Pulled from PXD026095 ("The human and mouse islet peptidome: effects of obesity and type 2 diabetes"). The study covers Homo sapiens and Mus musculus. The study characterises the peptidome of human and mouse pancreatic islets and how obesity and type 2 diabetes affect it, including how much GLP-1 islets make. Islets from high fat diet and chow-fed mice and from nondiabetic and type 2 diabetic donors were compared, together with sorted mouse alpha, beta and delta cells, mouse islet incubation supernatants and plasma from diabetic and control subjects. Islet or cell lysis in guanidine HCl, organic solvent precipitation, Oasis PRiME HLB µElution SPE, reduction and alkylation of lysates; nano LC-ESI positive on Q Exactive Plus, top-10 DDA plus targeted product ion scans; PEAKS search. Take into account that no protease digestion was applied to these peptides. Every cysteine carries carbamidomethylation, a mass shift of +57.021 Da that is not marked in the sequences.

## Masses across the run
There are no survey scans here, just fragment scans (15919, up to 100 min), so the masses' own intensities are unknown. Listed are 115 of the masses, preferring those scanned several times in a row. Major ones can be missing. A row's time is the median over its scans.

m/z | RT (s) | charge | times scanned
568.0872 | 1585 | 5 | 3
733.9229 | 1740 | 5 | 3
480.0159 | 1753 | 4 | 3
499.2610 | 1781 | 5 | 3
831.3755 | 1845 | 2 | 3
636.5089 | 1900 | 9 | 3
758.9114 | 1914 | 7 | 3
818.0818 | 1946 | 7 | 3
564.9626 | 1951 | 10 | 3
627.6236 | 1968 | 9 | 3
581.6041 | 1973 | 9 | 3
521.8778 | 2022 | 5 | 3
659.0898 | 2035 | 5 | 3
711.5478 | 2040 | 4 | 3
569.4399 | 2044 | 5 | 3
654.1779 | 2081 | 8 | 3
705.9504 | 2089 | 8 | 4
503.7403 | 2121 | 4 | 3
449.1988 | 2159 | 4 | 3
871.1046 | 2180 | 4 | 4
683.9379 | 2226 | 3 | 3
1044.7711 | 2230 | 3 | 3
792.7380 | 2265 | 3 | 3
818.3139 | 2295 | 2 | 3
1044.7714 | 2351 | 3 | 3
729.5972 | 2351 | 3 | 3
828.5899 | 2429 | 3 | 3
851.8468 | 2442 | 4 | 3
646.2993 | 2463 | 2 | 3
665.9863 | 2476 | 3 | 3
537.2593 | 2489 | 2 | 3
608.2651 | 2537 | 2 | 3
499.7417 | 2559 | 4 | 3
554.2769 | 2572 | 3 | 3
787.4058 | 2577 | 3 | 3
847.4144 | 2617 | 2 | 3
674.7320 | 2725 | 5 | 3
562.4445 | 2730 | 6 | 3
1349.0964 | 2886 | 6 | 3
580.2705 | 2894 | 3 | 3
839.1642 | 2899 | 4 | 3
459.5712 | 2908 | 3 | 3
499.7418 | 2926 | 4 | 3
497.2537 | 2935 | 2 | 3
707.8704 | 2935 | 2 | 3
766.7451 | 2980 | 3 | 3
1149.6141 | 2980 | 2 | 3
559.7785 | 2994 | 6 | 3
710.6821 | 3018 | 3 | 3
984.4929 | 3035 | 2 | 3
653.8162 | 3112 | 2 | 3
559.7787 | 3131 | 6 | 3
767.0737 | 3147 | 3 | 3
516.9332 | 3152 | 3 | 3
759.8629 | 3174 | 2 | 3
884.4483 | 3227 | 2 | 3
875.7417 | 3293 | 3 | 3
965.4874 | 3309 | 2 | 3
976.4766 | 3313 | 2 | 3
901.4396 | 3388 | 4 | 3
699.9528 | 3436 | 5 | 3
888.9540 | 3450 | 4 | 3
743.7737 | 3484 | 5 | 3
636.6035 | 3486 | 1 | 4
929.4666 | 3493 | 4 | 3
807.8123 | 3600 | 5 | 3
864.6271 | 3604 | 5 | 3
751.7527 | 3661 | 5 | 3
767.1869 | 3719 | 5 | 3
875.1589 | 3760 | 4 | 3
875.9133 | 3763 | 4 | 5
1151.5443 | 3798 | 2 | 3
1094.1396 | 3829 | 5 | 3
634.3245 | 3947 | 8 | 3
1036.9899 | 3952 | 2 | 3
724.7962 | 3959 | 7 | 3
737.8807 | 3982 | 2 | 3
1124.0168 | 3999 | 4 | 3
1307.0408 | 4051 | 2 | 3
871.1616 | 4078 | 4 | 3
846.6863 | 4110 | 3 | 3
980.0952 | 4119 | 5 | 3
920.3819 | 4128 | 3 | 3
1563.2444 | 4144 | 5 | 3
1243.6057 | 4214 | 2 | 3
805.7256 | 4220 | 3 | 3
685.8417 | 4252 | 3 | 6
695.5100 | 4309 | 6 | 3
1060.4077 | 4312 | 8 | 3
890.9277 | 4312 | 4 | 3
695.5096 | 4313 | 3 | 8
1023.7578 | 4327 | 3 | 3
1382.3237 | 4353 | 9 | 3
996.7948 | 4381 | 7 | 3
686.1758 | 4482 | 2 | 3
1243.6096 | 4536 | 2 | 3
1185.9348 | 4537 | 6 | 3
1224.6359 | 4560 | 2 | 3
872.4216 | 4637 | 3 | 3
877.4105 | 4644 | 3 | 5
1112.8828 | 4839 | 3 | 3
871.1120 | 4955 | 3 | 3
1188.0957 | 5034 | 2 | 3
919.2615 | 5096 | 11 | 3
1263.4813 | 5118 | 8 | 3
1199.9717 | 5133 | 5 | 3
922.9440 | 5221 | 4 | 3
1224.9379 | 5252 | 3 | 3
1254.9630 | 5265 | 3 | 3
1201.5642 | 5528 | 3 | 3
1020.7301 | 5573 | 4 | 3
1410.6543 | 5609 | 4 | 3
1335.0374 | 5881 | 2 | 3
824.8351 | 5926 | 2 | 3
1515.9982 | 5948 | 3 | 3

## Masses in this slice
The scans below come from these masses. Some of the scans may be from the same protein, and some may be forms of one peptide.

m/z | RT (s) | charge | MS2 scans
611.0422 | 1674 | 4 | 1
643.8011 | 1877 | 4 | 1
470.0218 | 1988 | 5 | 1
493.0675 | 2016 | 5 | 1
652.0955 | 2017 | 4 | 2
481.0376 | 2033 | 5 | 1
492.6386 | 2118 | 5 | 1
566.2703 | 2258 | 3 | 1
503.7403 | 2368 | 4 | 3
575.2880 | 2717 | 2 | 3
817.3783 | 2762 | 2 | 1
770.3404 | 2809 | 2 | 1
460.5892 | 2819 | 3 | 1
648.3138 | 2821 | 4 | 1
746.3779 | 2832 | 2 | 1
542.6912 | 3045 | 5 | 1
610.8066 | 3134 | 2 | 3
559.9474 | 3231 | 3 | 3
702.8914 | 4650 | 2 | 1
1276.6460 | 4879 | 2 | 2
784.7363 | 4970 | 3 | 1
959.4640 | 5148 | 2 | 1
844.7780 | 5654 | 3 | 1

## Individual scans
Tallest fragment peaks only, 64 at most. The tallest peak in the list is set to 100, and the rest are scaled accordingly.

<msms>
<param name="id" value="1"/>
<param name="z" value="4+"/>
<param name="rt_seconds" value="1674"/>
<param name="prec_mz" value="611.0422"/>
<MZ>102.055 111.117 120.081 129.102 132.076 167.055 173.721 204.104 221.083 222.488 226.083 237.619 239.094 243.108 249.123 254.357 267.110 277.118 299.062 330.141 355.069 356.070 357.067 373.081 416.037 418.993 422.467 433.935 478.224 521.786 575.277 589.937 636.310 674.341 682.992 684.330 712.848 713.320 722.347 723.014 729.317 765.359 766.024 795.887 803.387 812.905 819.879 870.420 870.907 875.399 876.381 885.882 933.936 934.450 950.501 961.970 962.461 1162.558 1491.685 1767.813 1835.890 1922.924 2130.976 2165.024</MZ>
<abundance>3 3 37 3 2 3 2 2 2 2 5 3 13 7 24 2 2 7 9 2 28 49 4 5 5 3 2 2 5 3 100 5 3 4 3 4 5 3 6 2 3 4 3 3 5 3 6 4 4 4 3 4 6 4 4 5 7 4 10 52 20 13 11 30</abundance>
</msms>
What it could be:
  FENQSPDAKHRDAAAEVPSRDT 99%
From: Chromogranin-A (Chga, P26339, Mus musculus)
Ions assigned: 575.277 (y5), 1767.813 (b16), 120.081 (immonium F), 2165.024 (y20), 249.123 (a2), 1835.890 (y17), 1922.924 (y18), 277.118 (b2), 243.108 (internal NQ), 933.936 (b17^2+), 722.347 (y20^3+), 819.879 (b15^2+), 961.970 (y18^2+), 712.848 (y13^2+), 589.937 (b16^3+), 803.387 (y7), 478.224 (y4), 674.341 (y6), 765.359 (y21^3+), 875.399 (b16-H2O^2+), 713.320 (b12^2+), 102.055 (y1-H2O), 330.141 (internal NQS)

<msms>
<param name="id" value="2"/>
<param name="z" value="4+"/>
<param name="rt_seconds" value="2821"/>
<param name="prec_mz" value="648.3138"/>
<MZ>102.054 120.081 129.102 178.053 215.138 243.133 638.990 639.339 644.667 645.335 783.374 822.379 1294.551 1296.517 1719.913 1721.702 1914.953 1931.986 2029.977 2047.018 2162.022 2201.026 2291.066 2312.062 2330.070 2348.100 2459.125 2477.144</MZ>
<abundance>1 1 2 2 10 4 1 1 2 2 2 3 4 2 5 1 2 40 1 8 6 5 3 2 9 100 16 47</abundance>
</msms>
What it could be:
  LEGEDDPDRSMKLSFRTRAYGF 90%
From: Chromogranin-A (Chga, P26339, Mus musculus)
Ions assigned: 2348.100 (y20), 2477.144 (y21), 1931.986 (y16), 2459.125 (y21-H2O), 215.138 (a2), 2330.070 (y20-H2O), 2047.018 (y17), 2162.022 (y18), 1719.913 (y14), 243.133 (b2), 2291.066 (y19), 783.374 (y20^3+), 644.667 (y16^3+), 1914.953 (y16-NH3), 102.054 (immonium E), 120.081 (immonium F), 2029.977 (y17-NH3)

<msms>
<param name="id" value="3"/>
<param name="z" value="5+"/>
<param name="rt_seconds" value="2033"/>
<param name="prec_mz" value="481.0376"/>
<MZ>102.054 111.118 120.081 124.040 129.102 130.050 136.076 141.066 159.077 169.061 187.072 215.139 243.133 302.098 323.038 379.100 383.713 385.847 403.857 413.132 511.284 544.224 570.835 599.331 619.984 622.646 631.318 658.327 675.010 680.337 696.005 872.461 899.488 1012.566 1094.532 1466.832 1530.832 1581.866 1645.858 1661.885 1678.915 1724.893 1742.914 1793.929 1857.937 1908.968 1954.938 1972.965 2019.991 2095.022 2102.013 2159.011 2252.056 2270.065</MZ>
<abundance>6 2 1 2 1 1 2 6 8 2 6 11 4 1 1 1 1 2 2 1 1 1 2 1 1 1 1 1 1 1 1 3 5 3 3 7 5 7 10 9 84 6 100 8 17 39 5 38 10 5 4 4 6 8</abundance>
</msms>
Compared with scan 2, this peptide measures about 189.07 Da lighter. The peaks in common include that scan's b2. Shifted by that mass: scan 2's y14 to 1530.832 (y12 here), y16 to 1742.914 (y14 here), y17 to 1857.937 (y15 here), y18 to 1972.965 (y16 here), y19 to 2102.013 (y17 here).
What it could be:
  LEGEDDPDRSM[Oxidation]KLSFRTRAY-[Amidated] 99%
From: Chromogranin-A (Chga, P26339, Mus musculus)
Ions assigned: 1742.914 (y14), 1678.915 (y14-CH4SO), 1908.968 (y16-CH4SO), 1972.965 (y16), 1857.937 (y15), 215.139 (a2), 1645.858 (y13), 159.077 (internal EG-CO), 2270.065 (y19-H2O), 1793.929 (y15-CH4SO), 1581.866 (y13-CH4SO), 1466.832 (y12-CH4SO), 102.054 (immonium E), 187.072 (internal EG), 1724.893 (y14-H2O), 1530.832 (y12), 1954.938 (y16-H2O), 899.488 (y7), 2095.022 (y18-CH4SO), 2159.011 (y18), 243.133 (b2), 2102.013 (y17), 1012.566 (y8), 570.835 (y9^2+), 169.061 (internal EG-H2O), 136.076 (immonium Y), 544.224 (b5), 120.081 (immonium F), 302.098 (internal GED), 619.984 (y15^3+), 658.327 (y16^3+)

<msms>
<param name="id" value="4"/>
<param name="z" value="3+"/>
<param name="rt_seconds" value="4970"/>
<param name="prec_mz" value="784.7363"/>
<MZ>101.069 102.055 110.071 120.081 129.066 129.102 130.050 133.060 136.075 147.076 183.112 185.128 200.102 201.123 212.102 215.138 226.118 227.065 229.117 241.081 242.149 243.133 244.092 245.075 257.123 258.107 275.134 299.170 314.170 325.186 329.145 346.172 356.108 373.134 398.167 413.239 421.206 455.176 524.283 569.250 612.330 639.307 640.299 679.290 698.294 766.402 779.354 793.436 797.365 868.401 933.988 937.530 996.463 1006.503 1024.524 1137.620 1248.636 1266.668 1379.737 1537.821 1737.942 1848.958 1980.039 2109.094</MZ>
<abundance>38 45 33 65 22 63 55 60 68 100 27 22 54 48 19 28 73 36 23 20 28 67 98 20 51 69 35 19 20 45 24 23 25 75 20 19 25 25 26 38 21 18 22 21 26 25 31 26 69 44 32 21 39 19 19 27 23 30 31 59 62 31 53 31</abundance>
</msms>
What it could be:
  DQELESLSAIEAELEKVAHQL 90%
From: Chromogranin-A (Chga, P26339, Mus musculus)
Ions assigned: 244.092 (b2), 373.134 (b3), 226.118 (y4-NH3^2+), 797.365 (b7-H2O), 243.133 (y2-NH3), 1737.942 (y16), 1537.821 (y14), 1980.039 (y18), 102.055 (immonium E), 101.069 (immonium Q), 227.065 (b2-NH3), 110.071 (immonium H), 933.988 (y17^2+), 2109.094 (y19), 1379.737 (y12), 1848.958 (y17-H2O), 1266.668 (y11), 242.149 (y2-H2O), 1137.620 (y10), 356.108 (b3-NH3), 1248.636 (y11-H2O), 937.530 (y8), 314.170 (internal AIE)

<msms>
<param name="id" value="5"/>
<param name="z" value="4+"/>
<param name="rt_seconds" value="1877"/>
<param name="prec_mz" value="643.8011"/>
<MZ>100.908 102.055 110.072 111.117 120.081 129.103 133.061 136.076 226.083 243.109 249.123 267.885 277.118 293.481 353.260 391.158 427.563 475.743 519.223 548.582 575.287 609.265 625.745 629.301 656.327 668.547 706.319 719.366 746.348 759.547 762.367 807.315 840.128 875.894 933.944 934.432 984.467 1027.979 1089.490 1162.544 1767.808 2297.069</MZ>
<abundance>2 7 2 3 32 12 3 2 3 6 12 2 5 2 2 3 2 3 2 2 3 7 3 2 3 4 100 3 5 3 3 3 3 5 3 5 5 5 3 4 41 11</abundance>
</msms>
Relative to scan 1, this peptide measures about 131.04 Da heavier. Recurring here: scan 1's b2, b16 and b17^2+. Moved by the same mass: scan 1's y4 to 609.265 (y5 here), y5 to 706.319 (y6 here), y7 to 934.432 (y8 here).
What it could be:
  FENQSPDAKHRDAAAEVPSRDTM 90%
From: Chromogranin-A (Chga, P26339, Mus musculus)
Ions assigned: 706.319 (y6), 1767.808 (b16), 120.081 (immonium F), 249.123 (a2), 102.055 (immonium E), 609.265 (y5), 243.109 (internal NQ), 934.432 (y8), 277.118 (b2), 875.894 (b16-NH3^2+), 933.944 (b17^2+), 656.327 (y18^3+), 391.158 (b3), 110.072 (immonium H), 519.223 (b4)

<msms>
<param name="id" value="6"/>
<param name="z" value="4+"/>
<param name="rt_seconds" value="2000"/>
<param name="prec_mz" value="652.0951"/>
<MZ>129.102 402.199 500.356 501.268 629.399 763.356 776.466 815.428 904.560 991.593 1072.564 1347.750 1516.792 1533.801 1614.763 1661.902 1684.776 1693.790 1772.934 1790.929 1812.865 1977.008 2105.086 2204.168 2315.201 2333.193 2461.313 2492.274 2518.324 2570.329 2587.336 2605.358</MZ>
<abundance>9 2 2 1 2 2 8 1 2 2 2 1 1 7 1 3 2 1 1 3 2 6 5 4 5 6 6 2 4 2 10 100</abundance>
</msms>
What it could be:
  SGKEVKGEEKGENQNSKFEVRLL 99%
From: Secretogranin-1 (Chgb, P16014, Mus musculus)
Ions assigned: 2605.358 (precursor), 776.466 (y6), 1533.801 (y13), 2461.313 (y21), 2333.193 (y20), 1977.008 (y17), 2105.086 (y18), 2315.201 (y20-H2O), 2204.168 (y19), 2518.324 (y22), 1661.902 (y14), 1790.929 (y15), 500.356 (y4), 1684.776 (b16-NH3), 629.399 (y5), 1812.865 (b17-NH3), 904.560 (y7), 1072.564 (b10), 991.593 (y8), 402.199 (b4), 1614.763 (b15), 501.268 (b5), 1772.934 (y15-H2O), 815.428 (b8), 1347.750 (y11), 1516.792 (y13-NH3)

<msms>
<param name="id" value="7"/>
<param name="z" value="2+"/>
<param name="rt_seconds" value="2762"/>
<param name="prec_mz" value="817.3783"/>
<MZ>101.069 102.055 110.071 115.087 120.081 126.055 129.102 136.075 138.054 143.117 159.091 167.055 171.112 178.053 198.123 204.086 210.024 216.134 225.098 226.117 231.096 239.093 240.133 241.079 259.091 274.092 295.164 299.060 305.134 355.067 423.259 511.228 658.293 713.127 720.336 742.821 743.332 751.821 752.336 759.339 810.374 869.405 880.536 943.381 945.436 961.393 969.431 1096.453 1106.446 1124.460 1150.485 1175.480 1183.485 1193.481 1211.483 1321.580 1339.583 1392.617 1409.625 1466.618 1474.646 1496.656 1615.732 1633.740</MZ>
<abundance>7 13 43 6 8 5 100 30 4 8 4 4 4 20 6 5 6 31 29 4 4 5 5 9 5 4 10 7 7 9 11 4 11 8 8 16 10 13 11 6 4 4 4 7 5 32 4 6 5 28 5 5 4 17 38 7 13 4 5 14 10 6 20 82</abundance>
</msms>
What it could be:
  HSQGTFTSDYSKYL 99%
From: Pro-glucagon (Gcg, P55095, Mus musculus)
Ions assigned: 1633.740 (precursor), 110.071 (immonium H), 1211.483 (b11), 961.393 (b9), 216.134 (internal SK), 136.075 (immonium Y), 225.098 (b2), 1124.460 (b10), 1193.481 (b11-H2O), 742.821 (b13-H2O^2+), 751.821 (b13^2+), 1339.583 (b12), 658.293 (b6), 423.259 (y3), 295.164 (y2), 120.081 (immonium F), 1321.580 (b12-H2O), 101.069 (immonium Q), 943.381 (b9-H2O), 198.123 (internal SK-H2O), 759.339 (b7), 1106.446 (b10-H2O), 1392.617 (y12-NH3), 511.228 (b5)

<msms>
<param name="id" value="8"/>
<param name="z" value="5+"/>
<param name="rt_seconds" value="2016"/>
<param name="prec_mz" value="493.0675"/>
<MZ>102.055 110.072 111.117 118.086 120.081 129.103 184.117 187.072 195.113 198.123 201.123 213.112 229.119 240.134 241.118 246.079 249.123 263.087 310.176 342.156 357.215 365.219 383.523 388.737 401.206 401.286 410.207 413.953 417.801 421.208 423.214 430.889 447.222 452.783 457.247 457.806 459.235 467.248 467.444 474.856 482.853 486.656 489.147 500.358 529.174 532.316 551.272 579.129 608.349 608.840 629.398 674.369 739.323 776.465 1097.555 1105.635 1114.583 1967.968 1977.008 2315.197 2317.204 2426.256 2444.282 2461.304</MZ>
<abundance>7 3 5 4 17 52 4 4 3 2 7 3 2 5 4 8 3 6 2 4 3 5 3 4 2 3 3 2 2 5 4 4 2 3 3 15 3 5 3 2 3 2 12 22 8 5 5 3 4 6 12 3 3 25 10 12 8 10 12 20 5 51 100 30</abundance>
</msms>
Relative to scan 6, this peptide measures about 144.05 Da lighter. Recurring here: scan 6's y4, y5, y6 and y17. Moved by the same mass: scan 6's b5 to 357.215 (b3 here).
What it could be:
  KEVKGEEKGENQNSKFEVRLL 99%
From: Secretogranin-1 (Chgb, P16014, Mus musculus)
Ions assigned: 2461.304 (precursor), 776.465 (y6), 500.358 (y4), 2315.197 (y20-H2O), 120.081 (immonium F), 1105.635 (y9), 1977.008 (y17), 629.398 (y5), 1097.555 (b10-NH3), 1114.583 (b10), 102.055 (immonium E), 608.840 (y10-NH3^2+), 240.134 (b2-H2O), 608.349 (y10-H2O^2+), 388.737 (y6^2+), 241.118 (b2-NH3), 452.783 (y7^2+), 401.286 (y3), 467.444 (y20^5+), 674.369 (y11^2+), 357.215 (b3), 410.207 (b11^3+), 310.176 (b8^3+)

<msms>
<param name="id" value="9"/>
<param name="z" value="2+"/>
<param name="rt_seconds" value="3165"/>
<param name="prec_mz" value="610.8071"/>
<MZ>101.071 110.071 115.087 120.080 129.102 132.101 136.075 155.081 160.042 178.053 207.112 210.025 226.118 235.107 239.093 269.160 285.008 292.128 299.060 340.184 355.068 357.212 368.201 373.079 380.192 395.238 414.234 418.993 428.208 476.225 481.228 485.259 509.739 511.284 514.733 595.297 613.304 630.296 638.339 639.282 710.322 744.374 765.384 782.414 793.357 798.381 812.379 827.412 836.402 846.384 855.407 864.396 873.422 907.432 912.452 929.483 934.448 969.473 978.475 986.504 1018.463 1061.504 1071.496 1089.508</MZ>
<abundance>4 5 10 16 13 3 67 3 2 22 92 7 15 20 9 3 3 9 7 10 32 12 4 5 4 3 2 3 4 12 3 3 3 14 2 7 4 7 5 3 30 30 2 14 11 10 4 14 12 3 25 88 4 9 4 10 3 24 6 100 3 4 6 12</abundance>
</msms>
What it could be:
  AYGFRDPGPQL 90%
From: Chromogranin-A (Chga, P26339, Mus musculus)
Ions assigned: 986.504 (y9), 207.112 (a2), 864.396 (b8), 136.075 (immonium Y), 710.322 (b6), 969.473 (y9-NH3), 235.107 (b2), 120.080 (immonium F), 226.118 (internal PQ), 511.284 (y5), 782.414 (y7), 476.225 (internal GFRD), 357.212 (y3), 836.402 (a8), 1089.508 (b10), 929.483 (y8), 340.184 (y3-NH3), 292.128 (b3), 595.297 (b5), 1071.496 (b10-H2O), 912.452 (y8-NH3), 101.071 (immonium Q), 380.192 (internal PGPQ), 132.101 (y1), 481.228 (b9^2+), 155.081 (internal PG), 846.384 (b8-H2O), 414.234 (y4), 765.384 (y7-NH3)

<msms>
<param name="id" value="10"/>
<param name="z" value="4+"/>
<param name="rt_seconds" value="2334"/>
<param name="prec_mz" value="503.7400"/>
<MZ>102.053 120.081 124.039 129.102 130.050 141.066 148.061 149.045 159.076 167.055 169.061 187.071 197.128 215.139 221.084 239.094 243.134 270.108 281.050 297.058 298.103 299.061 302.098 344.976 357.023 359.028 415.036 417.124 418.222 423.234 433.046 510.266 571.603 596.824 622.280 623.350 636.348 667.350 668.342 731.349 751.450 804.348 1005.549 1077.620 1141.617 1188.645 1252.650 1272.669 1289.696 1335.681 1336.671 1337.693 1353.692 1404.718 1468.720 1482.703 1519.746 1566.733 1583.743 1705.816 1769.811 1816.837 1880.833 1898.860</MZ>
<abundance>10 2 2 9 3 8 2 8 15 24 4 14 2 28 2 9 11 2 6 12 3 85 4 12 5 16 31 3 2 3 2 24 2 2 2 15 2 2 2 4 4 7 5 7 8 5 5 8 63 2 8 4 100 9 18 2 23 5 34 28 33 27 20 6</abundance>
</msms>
Relative to scan 3, the neutral mass is about 389.22 Da lighter. The peaks in common include scan 3's b2. Moved by the same mass: that scan's y7 to 510.266 (y4 here), y8 to 623.350 (y5 here), y12 to 1141.617 (y9 here), y14 to 1353.692 (y11 here), y15 to 1468.720 (y12 here).
What it could be:
  LEGEDDPDRSM[Oxidation]KLSFRT 99%
From: Chromogranin-A (Chga, P26339, Mus musculus)
Ions assigned: 1353.692 (y11), 1289.696 (y11-CH4SO), 1583.743 (y13), 1769.811 (y15), 1705.816 (y15-CH4SO), 215.139 (a2), 510.266 (y4), 1519.746 (y13-CH4SO), 1880.833 (y16-H2O), 1468.720 (y12), 623.350 (y5), 159.076 (internal EG-CO), 187.071 (internal EG), 243.134 (b2), 102.053 (y1-H2O), 1404.718 (y12-CH4SO), 1141.617 (y9), 1336.671 (y11-NH3), 1077.620 (y9-CH4SO), 1898.860 (y16), 1566.733 (y13-NH3), 169.061 (internal EG-H2O), 731.349 (internal PDRSM[Oxidation]K), 751.450 (y6), 302.098 (internal GED), 423.234 (y3), 417.124 (internal GEDD), 668.342 (y11-H2O^2+), 1335.681 (y11-H2O), 571.603 (y14^3+), 120.081 (immonium F)

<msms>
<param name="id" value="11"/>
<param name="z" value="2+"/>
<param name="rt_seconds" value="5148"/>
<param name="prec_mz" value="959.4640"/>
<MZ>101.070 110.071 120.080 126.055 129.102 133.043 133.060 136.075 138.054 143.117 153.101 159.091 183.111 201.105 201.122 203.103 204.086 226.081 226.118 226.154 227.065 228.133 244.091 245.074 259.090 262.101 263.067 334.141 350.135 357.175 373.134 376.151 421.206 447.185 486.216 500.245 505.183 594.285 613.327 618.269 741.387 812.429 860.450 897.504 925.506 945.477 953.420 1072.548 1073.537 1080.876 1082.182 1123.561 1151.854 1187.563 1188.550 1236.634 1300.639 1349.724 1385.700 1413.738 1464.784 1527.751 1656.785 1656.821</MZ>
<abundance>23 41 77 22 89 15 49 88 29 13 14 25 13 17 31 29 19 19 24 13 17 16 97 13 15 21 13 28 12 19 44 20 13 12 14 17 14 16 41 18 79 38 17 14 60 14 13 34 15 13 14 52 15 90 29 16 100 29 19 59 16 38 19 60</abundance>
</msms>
What it could be:
  DDRLLQALM[Oxidation]DILNEEN 99%
From: Neuroendocrine convertase 1 (Pcsk1, P63239, Mus musculus)
Ions assigned: 1300.639 (b11), 244.091 (y2-H2O), 1187.563 (b10), 741.387 (b6), 1656.821 (b14), 925.506 (b8), 1413.738 (b12), 133.060 (y1), 373.134 (y3-H2O), 613.327 (b5), 812.429 (b7), 1072.548 (b9), 101.070 (immonium Q), 262.101 (y2), 376.151 (internal LM[Oxidation]D), 357.175 (internal LNE), 618.269 (y5), 500.245 (b4), 228.133 (internal LN), 594.285 (b10^2+), 259.090 (internal EE), 486.216 (internal LNEE), 505.183 (y4), 245.074 (y2-NH3), 263.067 (internal M[Oxidation]D), 447.185 (internal ALM[Oxidation]D)

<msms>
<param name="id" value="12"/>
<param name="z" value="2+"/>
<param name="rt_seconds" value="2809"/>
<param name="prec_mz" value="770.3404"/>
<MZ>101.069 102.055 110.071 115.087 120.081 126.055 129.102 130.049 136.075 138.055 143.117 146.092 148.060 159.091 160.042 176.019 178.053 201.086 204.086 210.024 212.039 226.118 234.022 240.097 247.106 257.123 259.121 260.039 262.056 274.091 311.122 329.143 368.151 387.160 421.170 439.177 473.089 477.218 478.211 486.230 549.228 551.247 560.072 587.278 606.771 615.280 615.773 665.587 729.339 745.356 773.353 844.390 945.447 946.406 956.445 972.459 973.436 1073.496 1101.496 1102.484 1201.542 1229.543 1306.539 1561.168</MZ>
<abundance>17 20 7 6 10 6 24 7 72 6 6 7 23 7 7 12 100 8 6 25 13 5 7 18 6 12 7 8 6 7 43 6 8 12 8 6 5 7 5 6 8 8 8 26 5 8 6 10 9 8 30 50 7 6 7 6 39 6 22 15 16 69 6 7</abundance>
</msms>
What it could be:
  DDRVTWAEQQYE 99%
From: Neuroendocrine convertase 1 (Pcsk1, P63239, Mus musculus)
Ions assigned: 136.075 (immonium Y), 1229.543 (b10), 844.390 (b7), 311.122 (y2), 973.436 (b8), 773.353 (b6), 587.278 (b5), 148.060 (y1), 1101.496 (b9), 102.055 (immonium E), 101.069 (immonium Q), 257.123 (internal QQ), 387.160 (b3), 615.280 (b10^2+), 421.170 (y3-H2O), 551.247 (b9^2+), 745.356 (a6), 549.228 (y4-H2O), 201.086 (internal AE), 130.049 (y1-H2O), 159.091 (immonium W), 439.177 (y3), 486.230 (b4), 1073.496 (a9), 329.143 (internal AEQ), 606.771 (b10-NH3^2+), 478.211 (b8-H2O^2+)

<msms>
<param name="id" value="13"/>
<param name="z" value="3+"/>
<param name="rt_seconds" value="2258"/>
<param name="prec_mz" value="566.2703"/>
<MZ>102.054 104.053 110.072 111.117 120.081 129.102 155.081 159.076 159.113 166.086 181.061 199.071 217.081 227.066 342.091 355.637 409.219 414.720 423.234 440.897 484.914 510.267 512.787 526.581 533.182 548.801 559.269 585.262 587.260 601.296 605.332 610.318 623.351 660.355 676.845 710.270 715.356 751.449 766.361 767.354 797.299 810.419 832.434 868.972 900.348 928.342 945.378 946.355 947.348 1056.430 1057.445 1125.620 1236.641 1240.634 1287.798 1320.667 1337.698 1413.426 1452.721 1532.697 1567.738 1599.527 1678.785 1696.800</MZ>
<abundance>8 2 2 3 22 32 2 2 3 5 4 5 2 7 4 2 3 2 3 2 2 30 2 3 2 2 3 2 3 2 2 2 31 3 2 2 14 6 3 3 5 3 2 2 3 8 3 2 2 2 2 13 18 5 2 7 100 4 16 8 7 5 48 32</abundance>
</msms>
Against scan 10, this peptide measures about 315.14 Da lighter. Recurring here: that scan's y3, y4, y5 and y6.
What it could be:
  EDDPDRSMKLSFRT 99%
From: Chromogranin-A (Chga, P26339, Mus musculus)
Ions assigned: 1337.698 (y11), 1696.800 (precursor), 623.351 (y5), 510.267 (y4), 120.081 (immonium F), 1452.721 (y12), 715.356 (internal PDRSMK), 1125.620 (y9), 102.054 (a1), 928.342 (b8-H2O), 227.066 (b2-H2O), 1567.738 (y13), 1320.667 (y11-NH3), 751.449 (y6), 1240.634 (y10), 797.299 (b7-H2O), 342.091 (b3-H2O), 423.234 (y3), 587.260 (internal PDRSM), 660.355 (y11-H2O^2+), 710.270 (b6-H2O), 217.081 (a2), 104.053 (immonium M), 585.262 (b10-H2O^2+), 484.914 (y12^3+), 1056.430 (b9-H2O), 946.355 (b8), 355.637 (b6-H2O^2+)

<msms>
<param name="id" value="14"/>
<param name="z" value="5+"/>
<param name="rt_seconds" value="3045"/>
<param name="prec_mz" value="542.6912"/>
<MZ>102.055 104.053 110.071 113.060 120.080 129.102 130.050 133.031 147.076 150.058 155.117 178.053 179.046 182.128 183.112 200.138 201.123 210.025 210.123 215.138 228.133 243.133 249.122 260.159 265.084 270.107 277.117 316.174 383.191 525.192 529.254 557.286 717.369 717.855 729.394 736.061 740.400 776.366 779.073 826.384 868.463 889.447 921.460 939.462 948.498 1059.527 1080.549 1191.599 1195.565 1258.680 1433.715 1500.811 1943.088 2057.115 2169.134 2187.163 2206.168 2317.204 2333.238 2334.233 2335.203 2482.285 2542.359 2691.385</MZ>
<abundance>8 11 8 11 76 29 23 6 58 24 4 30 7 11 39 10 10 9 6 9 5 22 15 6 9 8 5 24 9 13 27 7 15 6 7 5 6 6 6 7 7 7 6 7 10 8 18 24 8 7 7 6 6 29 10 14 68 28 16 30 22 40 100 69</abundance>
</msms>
What it could be:
  QVFEGQNRIHLEIKQLNRQLDM 90%
From: Protein ERGIC-53 (Lman1, Q9D0F3, Mus musculus)
Ions assigned: 2542.359 (b21-H2O), 120.080 (immonium F), 2206.168 (y18), 2482.285 (y20), 2317.204 (y19-H2O), 150.058 (y1), 1191.599 (b10-H2O), 243.133 (internal LE), 2335.203 (y19), 717.369 (b12-H2O^2+), 249.122 (internal FE-CO), 2187.163 (b18-NH3), 104.053 (immonium M), 200.138 (a2), 215.138 (internal LE-CO), 265.084 (y2), 102.055 (immonium E), 110.071 (immonium H), 1433.715 (b12-H2O), 889.447 (y7), 1258.680 (y10), 210.123 (b2-H2O), 779.073 (y19^3+), 717.855 (b12-NH3^2+), 776.366 (y6), 1500.811 (y12), 277.117 (internal FE), 736.061 (y18^3+), 228.133 (b2)

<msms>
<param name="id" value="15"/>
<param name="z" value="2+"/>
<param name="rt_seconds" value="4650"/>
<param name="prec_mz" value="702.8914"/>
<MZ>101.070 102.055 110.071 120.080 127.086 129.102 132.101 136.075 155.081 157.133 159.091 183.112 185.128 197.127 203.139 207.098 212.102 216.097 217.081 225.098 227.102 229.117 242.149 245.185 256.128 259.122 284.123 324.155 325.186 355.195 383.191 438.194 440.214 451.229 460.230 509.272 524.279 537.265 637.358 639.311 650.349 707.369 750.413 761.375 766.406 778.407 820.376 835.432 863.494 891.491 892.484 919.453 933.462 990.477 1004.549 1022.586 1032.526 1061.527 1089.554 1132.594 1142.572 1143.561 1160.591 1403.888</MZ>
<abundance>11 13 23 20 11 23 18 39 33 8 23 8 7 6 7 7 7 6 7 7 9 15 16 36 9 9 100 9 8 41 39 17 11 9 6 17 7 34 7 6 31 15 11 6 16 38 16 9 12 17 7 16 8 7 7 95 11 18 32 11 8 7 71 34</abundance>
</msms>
What it could be:
  GPEVPPENVLGALL 99%
From: ProSAAS (Pcsk1n, Q9QXV0, Mus musculus)
Ions assigned: 284.123 (b3), 1022.586 (y10), 1160.591 (b12), 355.195 (a4), 383.191 (b4), 245.185 (y2), 537.265 (internal PPENV), 155.081 (b2), 1089.554 (b11), 650.349 (internal PPENVL), 132.101 (y1), 438.194 (internal PPEN), 919.453 (b9), 820.376 (b8), 242.149 (internal LGA), 229.117 (internal EV), 102.055 (immonium E), 1032.526 (b10), 440.214 (internal PENV), 127.086 (a2), 1132.594 (a12), 227.102 (internal PE), 324.155 (internal PPE), 256.128 (a3), 157.133 (internal AL-CO), 1142.572 (b12-H2O), 185.128 (internal AL), 1143.561 (b12-NH3), 197.127 (internal VP)

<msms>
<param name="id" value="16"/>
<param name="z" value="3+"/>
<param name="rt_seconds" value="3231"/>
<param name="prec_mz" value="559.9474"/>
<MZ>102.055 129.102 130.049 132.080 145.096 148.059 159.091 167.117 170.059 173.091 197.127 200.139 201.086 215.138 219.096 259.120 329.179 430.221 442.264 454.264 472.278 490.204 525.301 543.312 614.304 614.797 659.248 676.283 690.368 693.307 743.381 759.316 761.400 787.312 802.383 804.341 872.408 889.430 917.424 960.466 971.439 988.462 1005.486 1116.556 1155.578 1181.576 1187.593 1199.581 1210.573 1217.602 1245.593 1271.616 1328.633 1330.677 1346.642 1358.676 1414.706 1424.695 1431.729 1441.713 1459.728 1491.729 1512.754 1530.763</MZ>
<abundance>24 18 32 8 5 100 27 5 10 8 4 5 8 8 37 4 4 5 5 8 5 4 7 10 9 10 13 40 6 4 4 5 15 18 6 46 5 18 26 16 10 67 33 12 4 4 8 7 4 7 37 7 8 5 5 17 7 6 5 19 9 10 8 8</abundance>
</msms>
What it could be:
  WSRMDQLAKELTAE 99%
From: Chromogranin-A (Chga, P26339, Mus musculus)
Ions assigned: 148.059 (y1), 988.462 (b8), 804.341 (b6), 676.283 (b5), 1245.593 (b10), 219.096 (y2), 130.049 (y1-H2O), 159.091 (immonium W), 917.424 (b7), 102.055 (immonium E), 1441.713 (b12-H2O), 889.430 (a7), 787.312 (b6-NH3), 1358.676 (b11), 960.466 (a8), 761.400 (y7), 1116.556 (b9), 971.439 (b8-NH3), 1491.729 (y13), 1459.728 (b12), 215.138 (internal LT), 1512.754 (b13-H2O), 173.091 (internal TA), 201.086 (y2-H2O), 1530.763 (b13), 1217.602 (a10), 690.368 (y6), 472.278 (internal KELT), 200.139 (internal AK), 1431.729 (a12), 430.221 (b3), 145.096 (internal TA-CO), 442.264 (internal LAKE), 490.204 (internal SRMD), 329.179 (internal AKE), 197.127 (internal LT-H2O)

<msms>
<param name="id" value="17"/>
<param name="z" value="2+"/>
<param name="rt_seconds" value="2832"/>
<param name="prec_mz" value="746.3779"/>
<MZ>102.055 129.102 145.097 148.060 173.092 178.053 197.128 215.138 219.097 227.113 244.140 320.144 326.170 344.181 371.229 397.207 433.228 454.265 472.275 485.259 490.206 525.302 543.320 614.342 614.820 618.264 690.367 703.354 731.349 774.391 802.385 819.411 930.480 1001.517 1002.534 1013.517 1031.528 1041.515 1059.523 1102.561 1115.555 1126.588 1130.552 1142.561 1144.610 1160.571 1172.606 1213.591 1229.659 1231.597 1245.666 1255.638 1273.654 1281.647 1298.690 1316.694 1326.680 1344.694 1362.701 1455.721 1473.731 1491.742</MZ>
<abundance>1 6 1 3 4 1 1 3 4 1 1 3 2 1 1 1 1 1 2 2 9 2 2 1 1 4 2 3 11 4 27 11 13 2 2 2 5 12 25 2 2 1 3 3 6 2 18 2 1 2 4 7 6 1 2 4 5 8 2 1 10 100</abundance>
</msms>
Relative to scan 16, the neutral mass is about 186.08 Da lighter. Recurring here: that scan's y1, y2 and y6. Moved by the same mass: scan 16's b3 to 244.140 (b2 here), b5 to 490.206 (b4 here), b6 to 618.264 (b5 here), b7 to 731.349 (b6 here), b8 to 802.385 (b7 here).
What it could be:
  SRMDQLAKELTAE 99%
From: Chromogranin-A (Chga, P26339, Mus musculus)
Ions assigned: 1491.742 (precursor), 802.385 (b7), 1059.523 (b9), 1172.606 (b10), 930.480 (b8), 1041.515 (b9-H2O), 731.349 (b6), 490.206 (b4), 1344.694 (b12), 1255.638 (b11-H2O), 1273.654 (b11), 1144.610 (a10), 1326.680 (b12-H2O), 1031.528 (a9), 1245.666 (a11), 774.391 (a7), 618.264 (b5), 219.097 (y2), 173.092 (internal TA), 1316.694 (a12), 148.060 (y1), 703.354 (a6), 215.138 (internal LT), 320.144 (y3), 690.367 (y6), 472.275 (internal KELT), 326.170 (internal ELT-H2O), 145.097 (internal TA-CO), 227.113 (b2-NH3), 433.228 (y4), 371.229 (internal KEL), 102.055 (immonium E), 344.181 (internal ELT), 244.140 (b2), 197.128 (internal LT-H2O)

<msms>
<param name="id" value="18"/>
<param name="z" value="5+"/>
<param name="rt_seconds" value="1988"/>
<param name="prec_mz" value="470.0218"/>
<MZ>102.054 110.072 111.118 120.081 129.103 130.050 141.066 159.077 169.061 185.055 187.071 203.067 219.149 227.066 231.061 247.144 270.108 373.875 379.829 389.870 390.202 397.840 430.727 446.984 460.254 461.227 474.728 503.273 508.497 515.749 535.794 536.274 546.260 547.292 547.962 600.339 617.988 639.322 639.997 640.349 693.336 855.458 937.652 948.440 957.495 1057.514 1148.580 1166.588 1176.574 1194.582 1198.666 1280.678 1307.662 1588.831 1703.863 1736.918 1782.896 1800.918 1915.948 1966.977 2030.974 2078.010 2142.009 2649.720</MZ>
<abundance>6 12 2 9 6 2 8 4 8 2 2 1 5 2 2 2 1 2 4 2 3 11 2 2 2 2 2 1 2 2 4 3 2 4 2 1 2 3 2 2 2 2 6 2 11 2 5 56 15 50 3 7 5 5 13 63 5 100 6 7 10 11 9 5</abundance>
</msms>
What it could be:
  EGEDDPDRSM[Oxidation]KLSFRTRAYG 90%
From: Chromogranin-A (Chga, P26339, Mus musculus)
Ions assigned: 1800.918 (y15), 1736.918 (y15-CH4SO), 1703.863 (y14), 957.495 (y8), 2030.974 (y17), 120.081 (immonium F), 2142.009 (y18-H2O), 169.061 (b2-H2O), 1966.977 (y17-CH4SO), 102.054 (a1), 1915.948 (y16), 1588.831 (y13), 1782.896 (y15-H2O), 535.794 (y9^2+), 159.077 (a2), 1198.666 (y10), 639.322 (y16^3+), 187.071 (b2)

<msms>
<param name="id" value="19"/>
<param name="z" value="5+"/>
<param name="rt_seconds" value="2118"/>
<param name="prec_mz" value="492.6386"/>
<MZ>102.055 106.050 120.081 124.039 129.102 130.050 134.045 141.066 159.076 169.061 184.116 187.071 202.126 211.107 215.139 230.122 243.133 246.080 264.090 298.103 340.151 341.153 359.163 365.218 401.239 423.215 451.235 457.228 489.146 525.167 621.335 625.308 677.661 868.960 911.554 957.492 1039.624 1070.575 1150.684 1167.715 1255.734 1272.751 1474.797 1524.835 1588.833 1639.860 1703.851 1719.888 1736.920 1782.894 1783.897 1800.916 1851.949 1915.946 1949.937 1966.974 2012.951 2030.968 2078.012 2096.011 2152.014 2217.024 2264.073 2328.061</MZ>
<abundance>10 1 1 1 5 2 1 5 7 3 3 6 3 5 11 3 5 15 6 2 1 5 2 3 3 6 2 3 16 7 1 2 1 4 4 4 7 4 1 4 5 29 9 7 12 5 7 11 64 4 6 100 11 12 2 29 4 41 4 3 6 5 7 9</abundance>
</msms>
Relative to scan 18, the neutral mass is about 113.08 Da heavier. Shared peaks include that scan's y8, y13, y14, y15, y16 and y17.
What it could be:
  LEGEDDPDRSM[Oxidation]KLSFRTRAYG 90%
From: Chromogranin-A (Chga, P26339, Mus musculus)
Ions assigned: 1800.916 (y15), 1736.920 (y15-CH4SO), 2030.968 (y17), 1966.974 (y17-CH4SO), 1915.946 (y16), 1588.833 (y13), 215.139 (a2), 1851.949 (y16-CH4SO), 102.055 (immonium E), 2328.061 (y20-H2O), 1524.835 (y13-CH4SO), 1703.851 (y14), 1783.897 (y15-NH3), 2217.024 (y19), 1639.860 (y14-CH4SO), 243.133 (b2), 2012.951 (y17-H2O), 1782.894 (y15-H2O), 1070.575 (y9), 957.492 (y8), 2096.011 (y18-CH4SO), 677.661 (y17^3+), 120.081 (immonium F)

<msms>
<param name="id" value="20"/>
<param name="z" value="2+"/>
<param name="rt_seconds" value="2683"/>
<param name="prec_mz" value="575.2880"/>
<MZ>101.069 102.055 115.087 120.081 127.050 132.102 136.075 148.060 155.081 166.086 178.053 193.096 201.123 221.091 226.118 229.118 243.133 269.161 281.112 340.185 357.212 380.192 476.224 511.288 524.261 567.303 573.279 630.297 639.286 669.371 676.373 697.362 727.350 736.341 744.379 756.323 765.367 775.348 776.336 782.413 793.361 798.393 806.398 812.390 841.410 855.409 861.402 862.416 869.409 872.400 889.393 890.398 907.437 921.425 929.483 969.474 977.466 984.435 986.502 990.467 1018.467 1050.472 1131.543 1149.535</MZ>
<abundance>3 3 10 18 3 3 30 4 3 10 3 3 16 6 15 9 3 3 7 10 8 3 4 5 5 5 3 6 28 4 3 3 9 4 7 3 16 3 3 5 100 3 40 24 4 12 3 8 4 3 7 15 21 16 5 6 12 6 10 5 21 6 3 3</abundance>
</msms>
Compared with scan 9, this peptide measures about 71.04 Da lighter. Shared peaks include that scan's y1, y3, y5, y7, y8 and y9. Shifted by that mass: scan 9's b3 to 221.091 (b2 here), b5 to 524.261 (b4 here), b6 to 639.286 (b5 here), b8 to 793.361 (b7 here), b10 to 1018.467 (b9 here).
What it could be:
  YGFRDPGPQL 99%
From: Chromogranin-A (Chga, P26339, Mus musculus)
Ions assigned: 793.361 (b7), 136.075 (immonium Y), 639.286 (b5), 1018.467 (b9), 120.081 (immonium F), 765.367 (a7), 226.118 (internal PQ), 986.502 (y9), 340.185 (y3-NH3), 357.212 (y3), 969.474 (y9-NH3), 221.091 (b2), 524.261 (b4), 511.288 (y5), 929.483 (y8), 782.413 (y7), 476.224 (internal GFRD), 736.341 (b6), 776.336 (b7-NH3), 101.069 (immonium Q), 243.133 (y2-NH3), 380.192 (internal PGPQ), 132.102 (y1), 775.348 (b7-H2O), 872.400 (b8-H2O), 155.081 (internal PG), 193.096 (a2)

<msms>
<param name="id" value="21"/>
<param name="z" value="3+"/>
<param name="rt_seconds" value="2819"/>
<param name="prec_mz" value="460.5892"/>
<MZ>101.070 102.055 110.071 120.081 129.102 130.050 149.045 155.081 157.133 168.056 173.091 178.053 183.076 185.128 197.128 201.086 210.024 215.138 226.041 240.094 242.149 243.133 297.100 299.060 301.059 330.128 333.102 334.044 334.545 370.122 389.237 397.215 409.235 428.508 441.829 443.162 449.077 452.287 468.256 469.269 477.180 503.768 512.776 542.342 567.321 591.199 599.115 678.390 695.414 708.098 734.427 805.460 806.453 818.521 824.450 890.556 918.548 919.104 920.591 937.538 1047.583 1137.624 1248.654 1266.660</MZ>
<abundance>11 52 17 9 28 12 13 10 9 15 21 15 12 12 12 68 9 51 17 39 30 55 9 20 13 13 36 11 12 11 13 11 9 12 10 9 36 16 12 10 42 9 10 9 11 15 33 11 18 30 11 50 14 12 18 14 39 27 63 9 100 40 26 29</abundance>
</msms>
Compared with scan 4, the neutral mass is about 972.44 Da lighter. Shared peaks include scan 4's y8, y10 and y11.
What it could be:
  IEAELEKVAHQL 99%
From: Chromogranin-A (Chga, P26339, Mus musculus)
Ions assigned: 243.133 (b2), 102.055 (immonium E), 215.138 (a2), 1137.624 (y10), 242.149 (y2-H2O), 1266.660 (y11), 1248.654 (b11), 695.414 (y6), 824.450 (y7), 110.071 (immonium H), 806.453 (y7-H2O), 330.128 (internal EAE), 468.256 (y4), 101.070 (immonium Q), 397.215 (y3), 567.321 (y5), 678.390 (y6-NH3), 469.269 (y8^2+), 937.538 (y8)

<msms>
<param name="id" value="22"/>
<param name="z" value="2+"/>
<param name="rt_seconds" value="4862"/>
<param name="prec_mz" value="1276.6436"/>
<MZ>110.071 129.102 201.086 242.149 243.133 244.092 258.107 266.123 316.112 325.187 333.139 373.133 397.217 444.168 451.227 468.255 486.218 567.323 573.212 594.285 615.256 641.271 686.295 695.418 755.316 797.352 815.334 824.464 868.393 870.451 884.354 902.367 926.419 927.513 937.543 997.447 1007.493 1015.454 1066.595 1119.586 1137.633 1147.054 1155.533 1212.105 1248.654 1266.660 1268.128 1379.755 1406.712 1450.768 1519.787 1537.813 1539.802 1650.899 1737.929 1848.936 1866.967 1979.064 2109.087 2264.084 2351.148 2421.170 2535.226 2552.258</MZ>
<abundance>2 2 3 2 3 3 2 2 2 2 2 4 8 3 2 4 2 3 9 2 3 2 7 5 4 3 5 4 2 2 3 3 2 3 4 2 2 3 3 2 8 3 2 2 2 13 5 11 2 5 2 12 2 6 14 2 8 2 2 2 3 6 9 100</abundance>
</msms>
Against scan 4, the neutral mass is about 200.09 Da heavier. Recurring here: that scan's y8, y10, y11, y12, y14, y16 and y19. Shifted by that mass: scan 4's b2 to 444.168 (b4 here), b3 to 573.212 (b5 here).
What it could be:
  AEDQELESLSAIEAELEKVAHQL 99%
From: Chromogranin-A (Chga, P26339, Mus musculus)
Ions assigned: 2552.258 (precursor), 1737.929 (y16), 1266.660 (y11), 1537.813 (y14), 1379.755 (y12), 573.212 (b5), 1866.967 (y17), 1137.633 (y10), 397.217 (y3), 686.295 (b6), 2421.170 (b22), 1650.899 (y15), 1450.768 (y13), 1268.128 (precursor-NH3^2+), 815.334 (b7), 695.418 (y6), 373.133 (internal EDQ), 468.255 (y4), 824.464 (y7), 937.543 (y8), 444.168 (b4), 1147.054 (b21^2+), 1066.595 (y9), 902.367 (b8), 244.092 (internal DQ), 201.086 (b2), 243.133 (y2-NH3), 1015.454 (b9), 567.323 (y5), 884.354 (b8-H2O), 451.227 (y4-NH3), 2109.087 (y19), 997.447 (b9-H2O), 1248.654 (y11-H2O), 110.071 (immonium H), 258.107 (internal QE), 316.112 (b3), 242.149 (y2-H2O), 266.123 (internal HQ), 486.218 (internal DQEL), 1848.936 (y17-H2O), 1519.787 (y14-H2O)

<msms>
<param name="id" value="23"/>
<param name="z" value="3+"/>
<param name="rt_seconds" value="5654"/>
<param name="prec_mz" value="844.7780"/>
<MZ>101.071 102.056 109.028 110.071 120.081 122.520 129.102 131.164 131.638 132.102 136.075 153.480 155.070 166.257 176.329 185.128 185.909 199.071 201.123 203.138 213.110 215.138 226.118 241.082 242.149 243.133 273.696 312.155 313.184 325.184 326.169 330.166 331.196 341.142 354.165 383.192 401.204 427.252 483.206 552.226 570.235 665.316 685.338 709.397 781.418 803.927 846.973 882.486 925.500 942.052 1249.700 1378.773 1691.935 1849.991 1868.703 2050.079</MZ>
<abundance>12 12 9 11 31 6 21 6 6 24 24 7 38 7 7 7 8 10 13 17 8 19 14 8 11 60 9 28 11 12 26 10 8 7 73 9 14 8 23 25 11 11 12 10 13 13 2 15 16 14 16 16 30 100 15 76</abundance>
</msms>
What it could be:
  [Gln->pyro-Glu]-QELESLSAIEAELEKVAHQLQAL 99%
From: Chromogranin-A (Chga, P26339, Mus musculus)
Ions assigned: 1849.991 (y17), 2050.079 (y19), 354.165 (b3), 243.133 (internal EL), 1691.935 (y15), 312.155 (internal LES-H2O), 326.169 (a3), 552.226 (b5-H2O), 132.102 (y1), 483.206 (b4), 215.138 (internal EL-CO), 203.138 (y2), 925.500 (y17^2+), 1378.773 (y12), 401.204 (internal SAIE), 781.418 (y14-NH3^2+), 201.123 (internal SL), 102.056 (immonium E), 101.071 (immonium Q), 665.316 (b6-H2O), 570.235 (b5), 242.149 (internal QL), 110.071 (immonium H), 313.184 (y3-H2O), 709.397 (y6), 330.166 (internal LES), 331.196 (y3), 427.252 (y4-NH3), 241.082 (b2), 185.128 (y2-H2O)

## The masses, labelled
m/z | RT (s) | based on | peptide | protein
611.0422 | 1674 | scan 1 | FENQSPDAKHRDAAAEVPSRDT | Chga
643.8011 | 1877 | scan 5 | FENQSPDAKHRDAAAEVPSRDTM | Chga
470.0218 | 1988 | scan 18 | EGEDDPDRSM[Oxidation]KLSFRTRAYG | Chga
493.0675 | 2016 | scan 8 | KEVKGEEKGENQNSKFEVRLL | Chgb
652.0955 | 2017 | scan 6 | SGKEVKGEEKGENQNSKFEVRLL | Chgb
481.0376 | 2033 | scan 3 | LEGEDDPDRSM[Oxidation]KLSFRTRAY-[Amidated] | Chga
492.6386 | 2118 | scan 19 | LEGEDDPDRSM[Oxidation]KLSFRTRAYG | Chga
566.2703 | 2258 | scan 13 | EDDPDRSMKLSFRT | Chga
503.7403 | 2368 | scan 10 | LEGEDDPDRSM[Oxidation]KLSFRT | Chga
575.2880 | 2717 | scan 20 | YGFRDPGPQL | Chga
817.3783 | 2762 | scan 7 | HSQGTFTSDYSKYL | Gcg
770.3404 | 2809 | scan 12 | DDRVTWAEQQYE | Pcsk1
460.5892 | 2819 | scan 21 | IEAELEKVAHQL | Chga
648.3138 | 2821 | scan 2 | LEGEDDPDRSMKLSFRTRAYGF | Chga
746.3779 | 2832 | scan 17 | SRMDQLAKELTAE | Chga
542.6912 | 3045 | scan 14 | QVFEGQNRIHLEIKQLNRQLDM | Lman1
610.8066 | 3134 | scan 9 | AYGFRDPGPQL | Chga
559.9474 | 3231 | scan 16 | WSRMDQLAKELTAE | Chga
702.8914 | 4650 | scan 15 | GPEVPPENVLGALL | Pcsk1n
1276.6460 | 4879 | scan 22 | AEDQELESLSAIEAELEKVAHQL | Chga
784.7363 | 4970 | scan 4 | DQELESLSAIEAELEKVAHQL | Chga
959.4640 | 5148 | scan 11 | DDRLLQALM[Oxidation]DILNEEN | Pcsk1
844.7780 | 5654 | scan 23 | [Gln->pyro-Glu]-QELESLSAIEAELEKVAHQLQAL | Chga

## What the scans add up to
- Scans 1, 2, 3, 4, 5, 9, 10, 13, 16, 17, 18, 19, 20, 21, 22 and 23: 16 peptides of Chromogranin-A (Chga, P26339, Mus musculus). These scans cover residues 128-150, 358-371, 374-402 and 435-460 of its 463 residues.
- Scans 6 and 8: 2 peptides of Secretogranin-1 (Chgb, P16014, Mus musculus). These scans cover residues 64-86 of its 677 residues.
- Scans 11 and 12: 2 peptides of Neuroendocrine convertase 1 (Pcsk1, P63239, Mus musculus). These scans cover residues 93-104 and 738-753 of its 753 residues.